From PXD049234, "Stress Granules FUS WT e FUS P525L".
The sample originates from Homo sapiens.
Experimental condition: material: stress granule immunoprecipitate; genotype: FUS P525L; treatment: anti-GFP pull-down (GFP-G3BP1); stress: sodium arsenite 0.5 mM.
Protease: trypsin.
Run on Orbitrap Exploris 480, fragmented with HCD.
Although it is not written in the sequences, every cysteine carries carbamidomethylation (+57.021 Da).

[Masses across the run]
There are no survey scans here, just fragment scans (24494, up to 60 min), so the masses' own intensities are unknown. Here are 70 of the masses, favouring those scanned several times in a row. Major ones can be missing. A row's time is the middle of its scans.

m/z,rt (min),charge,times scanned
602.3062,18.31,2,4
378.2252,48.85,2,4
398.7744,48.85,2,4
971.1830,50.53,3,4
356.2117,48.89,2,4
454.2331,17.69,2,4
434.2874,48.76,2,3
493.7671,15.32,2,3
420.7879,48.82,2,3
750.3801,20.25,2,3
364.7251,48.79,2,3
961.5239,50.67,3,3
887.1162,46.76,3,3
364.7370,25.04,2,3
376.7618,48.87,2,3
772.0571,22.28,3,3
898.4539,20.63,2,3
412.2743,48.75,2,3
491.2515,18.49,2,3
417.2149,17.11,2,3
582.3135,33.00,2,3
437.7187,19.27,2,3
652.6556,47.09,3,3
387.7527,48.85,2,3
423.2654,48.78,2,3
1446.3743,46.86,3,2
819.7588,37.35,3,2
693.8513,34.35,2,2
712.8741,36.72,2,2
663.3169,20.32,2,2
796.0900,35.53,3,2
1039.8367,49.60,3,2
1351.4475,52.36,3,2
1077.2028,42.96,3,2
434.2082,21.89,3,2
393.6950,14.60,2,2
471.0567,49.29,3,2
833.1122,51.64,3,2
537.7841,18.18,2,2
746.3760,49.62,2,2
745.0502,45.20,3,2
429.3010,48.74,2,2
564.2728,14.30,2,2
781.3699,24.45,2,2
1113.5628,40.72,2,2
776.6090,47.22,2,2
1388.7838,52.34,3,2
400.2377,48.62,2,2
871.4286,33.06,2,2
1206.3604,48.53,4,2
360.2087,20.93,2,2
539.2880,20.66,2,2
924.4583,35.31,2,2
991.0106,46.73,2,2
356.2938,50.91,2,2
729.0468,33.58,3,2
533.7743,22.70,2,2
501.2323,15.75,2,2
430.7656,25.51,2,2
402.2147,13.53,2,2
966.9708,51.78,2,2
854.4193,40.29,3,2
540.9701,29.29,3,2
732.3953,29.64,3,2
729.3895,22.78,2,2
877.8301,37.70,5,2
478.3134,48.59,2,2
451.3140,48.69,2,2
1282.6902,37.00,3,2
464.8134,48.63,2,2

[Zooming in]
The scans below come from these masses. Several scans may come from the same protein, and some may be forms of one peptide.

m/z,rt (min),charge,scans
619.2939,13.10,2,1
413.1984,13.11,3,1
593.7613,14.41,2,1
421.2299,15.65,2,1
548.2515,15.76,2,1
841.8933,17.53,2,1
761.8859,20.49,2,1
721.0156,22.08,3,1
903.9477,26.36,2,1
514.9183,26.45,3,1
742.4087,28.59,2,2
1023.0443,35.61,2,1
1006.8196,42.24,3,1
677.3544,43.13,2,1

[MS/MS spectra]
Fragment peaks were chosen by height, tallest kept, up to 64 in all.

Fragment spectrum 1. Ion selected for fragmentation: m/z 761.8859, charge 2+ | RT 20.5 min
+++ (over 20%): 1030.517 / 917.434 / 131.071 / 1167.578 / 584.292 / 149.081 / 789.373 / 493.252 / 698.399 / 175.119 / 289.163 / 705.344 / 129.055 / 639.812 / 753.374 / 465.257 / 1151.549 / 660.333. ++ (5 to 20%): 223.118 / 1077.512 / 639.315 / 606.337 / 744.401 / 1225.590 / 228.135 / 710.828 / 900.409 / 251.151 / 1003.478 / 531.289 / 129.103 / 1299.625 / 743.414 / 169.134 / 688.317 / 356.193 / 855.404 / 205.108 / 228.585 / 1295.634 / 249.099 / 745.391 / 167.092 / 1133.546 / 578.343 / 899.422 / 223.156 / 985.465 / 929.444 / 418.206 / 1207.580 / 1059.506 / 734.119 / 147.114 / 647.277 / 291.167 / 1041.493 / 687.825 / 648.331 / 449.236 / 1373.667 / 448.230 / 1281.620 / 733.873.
Peaks accounted for: [(175.119, "y1"), (223.156, "internal-HL-CO"), (228.135, "b2"), (251.151, "internal-HL"), (289.163, "y2"), (356.193, "b3"), (418.206, "y3"), (465.257, "a4"), (493.252, "b4"), (531.289, "y4"), (578.343, "a5"), (584.292, "y9 2+"), (606.337, "b5"), (639.315, "y10-H2O 2+"), (639.812, "y10-NH3 2+"), (660.333, "y5"), (705.344, "y11 2+"), (753.374, "precursor-NH3 2+"), (789.373, "y6"), (899.422, "y7-H2O"), (900.409, "y7-NH3"), (917.434, "y7"), (1030.517, "y8"), (1167.578, "y9"), (1295.634, "y10")]
Plausible peptides:
  INQHLQEELENR | confident, 99%
From: Ninein (NIN, Q8N4C6)

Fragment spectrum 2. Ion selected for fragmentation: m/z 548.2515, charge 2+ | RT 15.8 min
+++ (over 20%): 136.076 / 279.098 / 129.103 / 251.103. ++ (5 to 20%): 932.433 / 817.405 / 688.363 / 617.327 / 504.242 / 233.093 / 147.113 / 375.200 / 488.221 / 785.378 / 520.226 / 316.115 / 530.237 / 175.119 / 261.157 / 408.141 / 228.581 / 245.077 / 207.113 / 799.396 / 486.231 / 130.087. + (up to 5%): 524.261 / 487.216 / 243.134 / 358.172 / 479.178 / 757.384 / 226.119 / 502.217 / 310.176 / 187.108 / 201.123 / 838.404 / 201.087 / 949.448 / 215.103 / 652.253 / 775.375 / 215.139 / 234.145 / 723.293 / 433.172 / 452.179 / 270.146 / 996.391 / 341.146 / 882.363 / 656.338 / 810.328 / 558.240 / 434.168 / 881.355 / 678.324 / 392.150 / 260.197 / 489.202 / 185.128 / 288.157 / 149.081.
Peaks accounted for: [(129.103, "y1-H2O"), (130.087, "y1-NH3"), (136.076, "Imm-Y"), (147.113, "y1"), (185.128, "internal-AL"), (201.087, "internal-EA"), (215.139, "internal-LE-CO"), (243.134, "internal-LE"), (245.077, "internal-DE"), (251.103, "a2"), (261.157, "y2"), (279.098, "b2"), (316.115, "internal-DEA"), (358.172, "y3-NH3"), (375.200, "y3"), (408.141, "b3"), (479.178, "b4"), (486.231, "y4-H2O"), (487.216, "y4-NH3"), (504.242, "y4"), (617.327, "y5"), (688.363, "y6"), (799.396, "y7-H2O"), (817.405, "y7"), (932.433, "y8")]
Plausible peptides:
  YDEALENNK | confident, 99%
From: Ninein (NIN, Q8N4C6)

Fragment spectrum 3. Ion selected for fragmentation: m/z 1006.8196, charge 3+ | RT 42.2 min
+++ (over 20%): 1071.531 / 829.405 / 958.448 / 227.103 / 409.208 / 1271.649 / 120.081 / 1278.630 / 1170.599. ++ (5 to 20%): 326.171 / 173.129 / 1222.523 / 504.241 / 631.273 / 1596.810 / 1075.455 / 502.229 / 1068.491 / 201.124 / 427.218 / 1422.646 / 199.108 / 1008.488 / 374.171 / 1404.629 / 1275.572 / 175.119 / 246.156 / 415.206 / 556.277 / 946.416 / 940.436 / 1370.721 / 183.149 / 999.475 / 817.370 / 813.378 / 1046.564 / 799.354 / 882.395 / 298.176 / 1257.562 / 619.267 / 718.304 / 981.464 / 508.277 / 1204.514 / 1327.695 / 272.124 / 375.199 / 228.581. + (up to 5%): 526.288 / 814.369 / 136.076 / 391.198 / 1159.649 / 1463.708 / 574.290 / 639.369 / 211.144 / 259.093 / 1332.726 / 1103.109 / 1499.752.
Peaks accounted for: [(120.081, "Imm-F"), (173.129, "a2"), (175.119, "y1"), (183.149, "internal-LP-CO"), (199.108, "internal-PE-CO"), (201.124, "b2"), (211.144, "internal-LP"), (227.103, "internal-PE"), (246.156, "y2"), (259.093, "internal-EE"), (298.176, "b3"), (326.171, "internal-PEV"), (374.171, "internal-PEF"), (375.199, "y3"), (409.208, "b4-H2O"), (415.206, "y7 2+"), (427.218, "b4"), (502.229, "internal-PEFQ"), (504.241, "y4"), (526.288, "internal-PEVTV"), (556.277, "b5-H2O"), (574.290, "b5"), (619.267, "y5"), (631.273, "internal-PEFQE"), (639.369, "internal-PEVTVI"), (718.304, "internal-PEFQES"), (813.378, "b7-H2O"), (814.369, "b7-NH3"), (829.405, "y7"), (940.436, "y8-H2O"), (958.448, "y8"), (999.475, "b9-H2O"), (1071.531, "y9"), (1170.599, "y10"), (1257.562, "b11-H2O"), (1271.649, "y11"), (1275.572, "b11"), (1370.721, "y12"), (1404.629, "b12-H2O"), (1422.646, "b12"), (1499.752, "y13"), (1596.810, "y14")]
Plausible peptides:
  SLPEFQESVEEFPEVTVIEPLDEEAR | confident, 99%
From: Ninein (NIN, Q8N4C6)

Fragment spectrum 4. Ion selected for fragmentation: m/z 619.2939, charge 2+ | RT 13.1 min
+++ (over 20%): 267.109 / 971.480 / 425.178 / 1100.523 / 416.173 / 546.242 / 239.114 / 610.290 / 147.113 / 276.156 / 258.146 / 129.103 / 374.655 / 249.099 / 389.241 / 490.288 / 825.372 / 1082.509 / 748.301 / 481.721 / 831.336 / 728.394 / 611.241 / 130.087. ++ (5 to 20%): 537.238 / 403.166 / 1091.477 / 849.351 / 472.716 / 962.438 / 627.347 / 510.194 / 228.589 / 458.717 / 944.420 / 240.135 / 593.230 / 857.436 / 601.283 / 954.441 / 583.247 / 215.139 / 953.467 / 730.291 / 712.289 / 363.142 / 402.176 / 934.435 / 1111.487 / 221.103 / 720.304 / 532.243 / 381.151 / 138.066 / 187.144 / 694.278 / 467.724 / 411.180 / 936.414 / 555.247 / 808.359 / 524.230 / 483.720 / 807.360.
Peaks accounted for: [(129.103, "y1-H2O"), (130.087, "y1-NH3"), (147.113, "y1"), (187.144, "internal-TL-CO"), (215.139, "internal-TL"), (239.114, "a2"), (249.099, "b2-H2O"), (258.146, "y2-H2O"), (267.109, "b2"), (276.156, "y2"), (363.142, "b3-H2O"), (374.655, "b6 2+"), (381.151, "b3"), (389.241, "y3"), (416.173, "b7-H2O 2+"), (425.178, "b7 2+"), (472.716, "b8-H2O 2+"), (481.721, "b8 2+"), (490.288, "y4"), (510.194, "b4"), (537.238, "b9-H2O 2+"), (546.242, "b9 2+"), (583.247, "a5"), (593.230, "b5-H2O"), (610.290, "precursor-H2O 2+"), (611.241, "b5"), (627.347, "y5"), (720.304, "a6"), (728.394, "y6"), (730.291, "b6-H2O"), (748.301, "b6"), (831.336, "b7-H2O"), (849.351, "b7"), (857.436, "y7"), (934.435, "a8"), (944.420, "b8-H2O"), (953.467, "y8-H2O"), (962.438, "b8"), (971.480, "y8"), (1082.509, "y9-H2O"), (1091.477, "b9"), (1100.523, "y9")]
Plausible peptides:
  HENETHTLEK | confident, 99%
From: Ninein (NIN, Q8N4C6)

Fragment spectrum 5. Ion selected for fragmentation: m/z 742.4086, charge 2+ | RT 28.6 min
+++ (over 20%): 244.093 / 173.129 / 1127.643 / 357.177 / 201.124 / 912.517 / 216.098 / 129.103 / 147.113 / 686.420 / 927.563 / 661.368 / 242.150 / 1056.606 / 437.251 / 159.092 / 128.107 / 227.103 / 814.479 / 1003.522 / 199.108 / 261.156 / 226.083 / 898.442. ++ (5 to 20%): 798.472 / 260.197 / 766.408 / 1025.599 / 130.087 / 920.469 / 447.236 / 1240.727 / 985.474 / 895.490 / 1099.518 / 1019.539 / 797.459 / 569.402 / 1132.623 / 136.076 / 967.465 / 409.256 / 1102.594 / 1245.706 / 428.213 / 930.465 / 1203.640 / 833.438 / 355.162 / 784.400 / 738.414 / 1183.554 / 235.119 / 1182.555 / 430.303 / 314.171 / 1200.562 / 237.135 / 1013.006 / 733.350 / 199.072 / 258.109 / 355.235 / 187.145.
Peaks accounted for: [(129.103, "y1-H2O"), (130.087, "y1-NH3"), (147.113, "y1"), (216.098, "a2"), (226.083, "b2-H2O"), (242.150, "internal-AAV"), (244.093, "b2"), (260.197, "y2"), (314.171, "internal-EIA"), (355.235, "internal-AAVL"), (357.177, "b3"), (428.213, "b4"), (430.303, "y4"), (686.420, "y7"), (797.459, "y8-NH3"), (814.479, "y8"), (927.563, "y9"), (1056.606, "y10"), (1127.643, "y11"), (1240.727, "y12")]
Plausible peptides:
  NEIAELQGQAAVLK | confident, 99%
From: Ninein (NIN, Q8N4C6)

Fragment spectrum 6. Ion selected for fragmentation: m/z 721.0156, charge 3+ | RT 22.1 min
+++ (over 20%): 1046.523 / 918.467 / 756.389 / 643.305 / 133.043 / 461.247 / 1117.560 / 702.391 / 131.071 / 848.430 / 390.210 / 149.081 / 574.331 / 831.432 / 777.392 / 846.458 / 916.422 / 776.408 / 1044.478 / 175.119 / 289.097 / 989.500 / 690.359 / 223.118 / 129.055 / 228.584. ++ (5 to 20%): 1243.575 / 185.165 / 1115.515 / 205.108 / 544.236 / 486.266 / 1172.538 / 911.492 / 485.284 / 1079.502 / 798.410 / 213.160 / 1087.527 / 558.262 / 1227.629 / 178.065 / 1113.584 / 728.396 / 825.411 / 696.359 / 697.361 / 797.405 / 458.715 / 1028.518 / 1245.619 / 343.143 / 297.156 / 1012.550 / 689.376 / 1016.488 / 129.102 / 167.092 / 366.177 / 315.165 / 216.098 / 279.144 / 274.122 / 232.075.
Peaks accounted for: [(133.043, "Imm-C(cam)"), (175.119, "y1"), (185.165, "internal-VL-CO"), (213.160, "internal-VL"), (216.098, "internal-SQ"), (274.122, "internal-LC"), (289.097, "internal-CQ"), (390.210, "y3"), (458.715, "b7 2+"), (461.247, "y4"), (544.236, "b4"), (558.262, "b9 2+"), (574.331, "y5"), (643.305, "b5"), (702.391, "y6"), (728.396, "a6"), (756.389, "b6"), (831.432, "y7"), (916.422, "b7"), (918.467, "y8"), (989.500, "y9"), (1016.488, "a8"), (1028.518, "y10-H2O"), (1044.478, "b8"), (1046.523, "y10"), (1087.527, "a9"), (1115.515, "b9"), (1117.560, "y11"), (1172.538, "b10"), (1243.575, "b11"), (1245.619, "y12")]
Plausible peptides:
  EREEVLCQAGASEQLASQR | confident, 99%
From: Ninein (NIN, Q8N4C6)

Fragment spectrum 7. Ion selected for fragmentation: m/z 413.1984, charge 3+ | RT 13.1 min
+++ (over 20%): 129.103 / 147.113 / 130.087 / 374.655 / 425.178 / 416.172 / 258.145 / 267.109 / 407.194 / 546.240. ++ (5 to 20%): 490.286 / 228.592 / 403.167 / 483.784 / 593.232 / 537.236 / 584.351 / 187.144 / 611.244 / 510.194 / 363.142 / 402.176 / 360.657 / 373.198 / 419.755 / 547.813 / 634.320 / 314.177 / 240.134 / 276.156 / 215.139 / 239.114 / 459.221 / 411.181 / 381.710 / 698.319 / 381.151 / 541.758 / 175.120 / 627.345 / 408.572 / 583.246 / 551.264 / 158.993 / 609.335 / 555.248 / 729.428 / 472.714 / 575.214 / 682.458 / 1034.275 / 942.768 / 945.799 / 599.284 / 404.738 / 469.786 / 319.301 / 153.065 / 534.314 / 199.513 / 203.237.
Same neutral mass as scan 4, in a different charge state and at about the same time. Recurring here: scan 4's b5, b6 2+, b7 2+, b9 2+, y1, y2, y4 and y5.
Peaks accounted for: [(129.103, "y1-H2O"), (130.087, "y1-NH3"), (147.113, "y1"), (187.144, "internal-TL-CO"), (215.139, "internal-TL"), (239.114, "a2"), (258.145, "y2-H2O"), (267.109, "b2"), (276.156, "y2"), (314.177, "y5 2+"), (363.142, "b3-H2O"), (374.655, "b6 2+"), (381.151, "b3"), (407.194, "precursor-H2O 3+"), (416.172, "b7-H2O 2+"), (425.178, "b7 2+"), (472.714, "b8-H2O 2+"), (490.286, "y4"), (510.194, "b4"), (537.236, "b9-H2O 2+"), (541.758, "y9-H2O 2+"), (546.240, "b9 2+"), (583.246, "a5"), (593.232, "b5-H2O"), (609.335, "y5-H2O"), (611.244, "b5"), (627.345, "y5")]
Plausible peptides:
  HENETHTLEK | confident, 99%
From: Ninein (NIN, Q8N4C6)

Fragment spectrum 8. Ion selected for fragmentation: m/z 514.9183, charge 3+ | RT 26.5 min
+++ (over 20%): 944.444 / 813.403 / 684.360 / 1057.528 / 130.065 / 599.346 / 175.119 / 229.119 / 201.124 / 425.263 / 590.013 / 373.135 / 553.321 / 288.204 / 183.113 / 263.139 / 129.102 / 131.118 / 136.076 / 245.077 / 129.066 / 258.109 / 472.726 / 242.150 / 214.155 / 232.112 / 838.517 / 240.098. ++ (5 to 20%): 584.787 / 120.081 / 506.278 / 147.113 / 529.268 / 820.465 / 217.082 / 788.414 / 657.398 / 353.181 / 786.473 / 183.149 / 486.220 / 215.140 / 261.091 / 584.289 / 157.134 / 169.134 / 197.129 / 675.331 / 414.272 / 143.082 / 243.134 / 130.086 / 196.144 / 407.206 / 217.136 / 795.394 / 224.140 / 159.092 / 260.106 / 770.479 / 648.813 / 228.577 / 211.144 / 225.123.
Peaks accounted for: [(175.119, "y1"), (201.124, "a2"), (214.155, "internal-QL-CO"), (217.082, "internal-DE-CO"), (229.119, "b2"), (232.112, "internal-MQ-CO"), (240.098, "internal-EQ-H2O"), (242.150, "internal-QL"), (245.077, "internal-DE"), (258.109, "internal-EQ"), (260.106, "internal-MQ"), (261.091, "internal-ME"), (288.204, "y2"), (373.135, "internal-DEQ"), (407.206, "y6 2+"), (425.263, "y3"), (472.726, "y7 2+"), (486.220, "b4"), (529.268, "y8 2+"), (553.321, "y4"), (584.289, "y9-H2O 2+"), (584.787, "y9-NH3 2+"), (648.813, "y10-H2O 2+"), (684.360, "y5"), (795.394, "y6-H2O"), (813.403, "y6"), (944.444, "y7"), (1057.528, "y8")]
Plausible peptides:
  LDEQLMEMQHLR | confident, 99%
From: Ninein (NIN, Q8N4C6)

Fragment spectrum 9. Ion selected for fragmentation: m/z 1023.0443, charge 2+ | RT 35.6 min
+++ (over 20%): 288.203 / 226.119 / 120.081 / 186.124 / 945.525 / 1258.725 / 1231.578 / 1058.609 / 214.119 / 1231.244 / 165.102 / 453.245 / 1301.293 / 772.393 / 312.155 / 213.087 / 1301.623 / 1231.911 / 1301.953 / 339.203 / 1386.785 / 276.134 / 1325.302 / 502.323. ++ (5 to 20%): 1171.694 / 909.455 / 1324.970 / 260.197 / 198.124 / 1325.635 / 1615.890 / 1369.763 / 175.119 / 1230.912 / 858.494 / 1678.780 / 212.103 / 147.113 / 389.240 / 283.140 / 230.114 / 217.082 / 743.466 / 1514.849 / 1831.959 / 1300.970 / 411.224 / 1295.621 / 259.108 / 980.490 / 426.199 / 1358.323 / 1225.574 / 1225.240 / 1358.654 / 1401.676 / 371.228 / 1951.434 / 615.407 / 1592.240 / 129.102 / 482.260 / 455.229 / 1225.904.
Peaks accounted for: [(129.102, "y1-H2O"), (147.113, "y1"), (186.124, "a2"), (214.119, "b2"), (260.197, "y2"), (283.140, "b3-H2O"), (371.228, "y3-H2O"), (389.240, "y3"), (502.323, "y4"), (615.407, "y5"), (743.466, "y6"), (858.494, "y7"), (945.525, "y8"), (1058.609, "y9"), (1171.694, "y10"), (1258.725, "y11"), (1369.763, "y12-NH3"), (1386.785, "y12"), (1514.849, "y13"), (1615.890, "y14"), (1831.959, "y16")]
Plausible peptides:
  NVSETQQSLLSDQILELK | confident, 99%
From: Ninein (NIN, Q8N4C6)

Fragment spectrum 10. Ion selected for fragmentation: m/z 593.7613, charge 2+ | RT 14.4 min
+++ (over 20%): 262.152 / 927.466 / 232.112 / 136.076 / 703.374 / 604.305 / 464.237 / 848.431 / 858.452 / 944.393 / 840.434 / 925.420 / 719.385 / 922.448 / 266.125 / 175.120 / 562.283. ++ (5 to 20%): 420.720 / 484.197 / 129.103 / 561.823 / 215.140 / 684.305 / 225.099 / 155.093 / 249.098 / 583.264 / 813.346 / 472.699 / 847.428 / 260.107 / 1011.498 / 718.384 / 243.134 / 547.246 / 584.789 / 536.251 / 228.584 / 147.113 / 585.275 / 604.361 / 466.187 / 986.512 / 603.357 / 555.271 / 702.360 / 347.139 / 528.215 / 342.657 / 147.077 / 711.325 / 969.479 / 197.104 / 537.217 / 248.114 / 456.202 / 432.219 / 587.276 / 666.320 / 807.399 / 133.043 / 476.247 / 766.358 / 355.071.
Peaks accounted for: [(175.120, "y1"), (215.140, "a2"), (243.134, "b2"), (342.657, "y5 2+"), (432.219, "y3"), (472.699, "y7 2+"), (528.215, "y8-H2O 2+"), (537.217, "y8 2+"), (547.246, "y4"), (684.305, "y5"), (813.346, "y6"), (944.393, "y7")]
Plausible peptides:
  LEMEHDQER | probable, 90%
From: Ninein (NIN, Q8N4C6)

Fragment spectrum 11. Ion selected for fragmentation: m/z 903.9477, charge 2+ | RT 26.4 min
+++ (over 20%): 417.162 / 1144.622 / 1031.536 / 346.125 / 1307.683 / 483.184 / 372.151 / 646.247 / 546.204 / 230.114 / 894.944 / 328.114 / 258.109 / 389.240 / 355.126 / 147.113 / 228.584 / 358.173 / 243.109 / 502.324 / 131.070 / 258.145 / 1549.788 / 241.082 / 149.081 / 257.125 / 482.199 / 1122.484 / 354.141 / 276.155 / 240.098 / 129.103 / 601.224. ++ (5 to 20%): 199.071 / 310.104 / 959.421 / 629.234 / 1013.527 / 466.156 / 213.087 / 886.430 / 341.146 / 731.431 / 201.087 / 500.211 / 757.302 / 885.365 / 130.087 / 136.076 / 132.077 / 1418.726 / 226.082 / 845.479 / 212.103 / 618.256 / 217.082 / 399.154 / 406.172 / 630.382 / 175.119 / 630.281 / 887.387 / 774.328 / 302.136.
Peaks accounted for: [(129.103, "y1-H2O"), (130.087, "y1-NH3"), (136.076, "Imm-Y"), (147.113, "y1"), (230.114, "a2"), (240.098, "b2-H2O"), (241.082, "b2-NH3"), (243.109, "internal-NQ"), (258.109, "b2"), (258.145, "y2-H2O"), (276.155, "y2"), (354.141, "b3-H2O"), (355.126, "b3-NH3"), (372.151, "b3"), (389.240, "y3"), (406.172, "internal-NQY"), (482.199, "b4-H2O"), (483.184, "b4-NH3"), (500.211, "b4"), (502.324, "y4"), (630.382, "y5"), (646.247, "b5-NH3"), (731.431, "y6"), (845.479, "y7"), (887.387, "b7-H2O"), (894.944, "precursor-H2O 2+"), (1013.527, "y9-H2O"), (1031.536, "y9"), (1144.622, "y10"), (1307.683, "y11"), (1418.726, "y12-NH3"), (1549.788, "y13")]
Plausible peptides:
  QENQYLEGNTQLLEK | confident, 99%
From: Ninein (NIN, Q8N4C6)

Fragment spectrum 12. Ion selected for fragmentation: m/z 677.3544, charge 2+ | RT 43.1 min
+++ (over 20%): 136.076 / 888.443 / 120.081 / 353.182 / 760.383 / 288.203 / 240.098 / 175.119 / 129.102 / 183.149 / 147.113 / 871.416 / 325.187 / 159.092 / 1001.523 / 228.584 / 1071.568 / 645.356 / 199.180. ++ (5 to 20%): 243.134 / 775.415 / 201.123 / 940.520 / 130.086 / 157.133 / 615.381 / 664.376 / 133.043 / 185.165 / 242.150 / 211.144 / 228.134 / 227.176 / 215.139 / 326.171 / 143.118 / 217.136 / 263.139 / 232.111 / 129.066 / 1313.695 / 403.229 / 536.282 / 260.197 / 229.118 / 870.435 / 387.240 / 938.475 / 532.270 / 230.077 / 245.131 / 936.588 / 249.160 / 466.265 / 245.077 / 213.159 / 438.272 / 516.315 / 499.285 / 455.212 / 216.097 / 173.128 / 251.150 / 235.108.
Peaks accounted for: [(175.119, "y1"), (240.098, "b2"), (288.203, "y2"), (325.187, "a3"), (353.182, "b3"), (403.229, "y3"), (438.272, "a4"), (466.265, "b4"), (532.270, "y4"), (645.356, "y5"), (760.383, "y6"), (870.435, "y7-H2O"), (871.416, "y7-NH3"), (888.443, "y7"), (1001.523, "y8")]
Plausible peptides:
  [-17.0265]-QQLLQDLEDLR | confident, 99%
From: Ninein (NIN, Q8N4C6)

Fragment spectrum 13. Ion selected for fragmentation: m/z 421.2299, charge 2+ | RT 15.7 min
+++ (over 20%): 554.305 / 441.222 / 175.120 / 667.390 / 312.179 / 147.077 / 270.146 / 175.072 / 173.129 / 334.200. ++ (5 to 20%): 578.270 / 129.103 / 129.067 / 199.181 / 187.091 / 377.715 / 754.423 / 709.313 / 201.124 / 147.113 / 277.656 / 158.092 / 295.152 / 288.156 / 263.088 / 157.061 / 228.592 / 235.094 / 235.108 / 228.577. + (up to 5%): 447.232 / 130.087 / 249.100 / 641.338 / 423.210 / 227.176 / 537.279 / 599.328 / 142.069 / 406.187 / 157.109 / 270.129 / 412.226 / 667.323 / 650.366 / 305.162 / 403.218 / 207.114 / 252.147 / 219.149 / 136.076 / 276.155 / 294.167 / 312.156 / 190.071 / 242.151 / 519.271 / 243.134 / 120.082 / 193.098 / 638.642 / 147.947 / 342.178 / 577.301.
Peaks accounted for: [(147.077, "a2"), (157.061, "b2-H2O"), (157.109, "y1-H2O"), (158.092, "y1-NH3"), (173.129, "internal-SL-CO"), (175.072, "b2"), (175.120, "y1"), (199.181, "internal-LL-CO"), (201.124, "internal-SL"), (227.176, "internal-LL"), (243.134, "internal-LE"), (270.146, "b3-H2O"), (277.656, "y4 2+"), (288.156, "b3"), (294.167, "y2-H2O"), (295.152, "y2-NH3"), (312.179, "y2"), (334.200, "y5 2+"), (377.715, "y6 2+"), (412.226, "precursor-H2O 2+"), (423.210, "y3-H2O"), (441.222, "y3"), (537.279, "y4-NH3"), (554.305, "y4"), (650.366, "y5-NH3"), (667.390, "y5"), (754.423, "y6")]
Plausible peptides:
  SSLLEHR | confident, 99%
From: Ninein (NIN, Q8N4C6) (or a close relative)

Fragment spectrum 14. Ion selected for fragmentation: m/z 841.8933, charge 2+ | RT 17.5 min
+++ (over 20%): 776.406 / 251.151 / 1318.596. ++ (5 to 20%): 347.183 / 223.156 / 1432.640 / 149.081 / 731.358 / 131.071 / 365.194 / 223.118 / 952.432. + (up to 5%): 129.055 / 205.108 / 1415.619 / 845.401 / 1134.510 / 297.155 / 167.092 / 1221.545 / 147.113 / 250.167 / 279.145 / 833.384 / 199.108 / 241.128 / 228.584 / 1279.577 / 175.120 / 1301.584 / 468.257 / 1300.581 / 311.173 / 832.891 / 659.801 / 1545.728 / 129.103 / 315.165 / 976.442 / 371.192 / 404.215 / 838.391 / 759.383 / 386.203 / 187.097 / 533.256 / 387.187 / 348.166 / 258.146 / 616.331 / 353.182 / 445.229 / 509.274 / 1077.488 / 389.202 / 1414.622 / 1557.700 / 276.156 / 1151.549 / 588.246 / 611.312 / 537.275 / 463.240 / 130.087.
Peaks accounted for: [(129.103, "y1-H2O"), (130.087, "y1-NH3"), (147.113, "y1"), (199.108, "internal-PT"), (223.156, "a2"), (251.151, "b2"), (258.146, "y2-H2O"), (276.156, "y2"), (347.183, "b3-H2O"), (348.166, "b3-NH3"), (365.194, "b3"), (386.203, "y3-H2O"), (387.187, "y3-NH3"), (404.215, "y3"), (533.256, "y4"), (588.246, "internal-PSGTMN"), (659.801, "y12 2+"), (731.358, "y6"), (832.891, "precursor-H2O 2+"), (833.384, "precursor-NH3 2+"), (838.391, "b8"), (845.401, "y7"), (952.432, "b9"), (976.442, "y8"), (1077.488, "y9"), (1134.510, "y10"), (1221.545, "y11"), (1279.577, "b12"), (1300.581, "y12-H2O"), (1301.584, "y12-H2O iso1"), (1318.596, "y12"), (1414.622, "y13-H2O"), (1415.619, "y13-NH3"), (1432.640, "y13"), (1545.728, "y14")]
Plausible peptides:
  HLNPSGTMNPTEQEK | confident, 99%
From: Ninein (NIN, Q8N4C6)

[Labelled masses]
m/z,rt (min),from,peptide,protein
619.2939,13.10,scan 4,HENETHTLEK,NIN
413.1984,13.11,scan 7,HENETHTLEK,NIN
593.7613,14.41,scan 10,LEMEHDQER,NIN
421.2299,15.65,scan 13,SSLLEHR,NIN (or a close relative)
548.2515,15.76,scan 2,YDEALENNK,NIN
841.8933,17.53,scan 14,HLNPSGTMNPTEQEK,NIN
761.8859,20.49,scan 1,INQHLQEELENR,NIN
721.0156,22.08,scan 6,EREEVLCQAGASEQLASQR,NIN
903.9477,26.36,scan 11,QENQYLEGNTQLLEK,NIN
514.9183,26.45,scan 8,LDEQLMEMQHLR,NIN
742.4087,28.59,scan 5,NEIAELQGQAAVLK,NIN
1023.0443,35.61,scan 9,NVSETQQSLLSDQILELK,NIN
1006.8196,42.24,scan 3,SLPEFQESVEEFPEVTVIEPLDEEAR,NIN
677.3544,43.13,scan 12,[-17.0265]-QQLLQDLEDLR,NIN

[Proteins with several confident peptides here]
- Scans 1, 2, 3, 4, 5, 6, 7, 8, 9, 10, 11, 12, 13 and 14: 13 peptides of Ninein (NIN, Q8N4C6). These scans cover residues 109-134, 658-667, 674-687, 913-941, 950-968, 972-980, 1273-1281, 1389-1403, 1733-1739, 1891-1905, 1953-1964 and 2007-2018 of its 2090 residues. 1 of the peptides could also come from a close relative.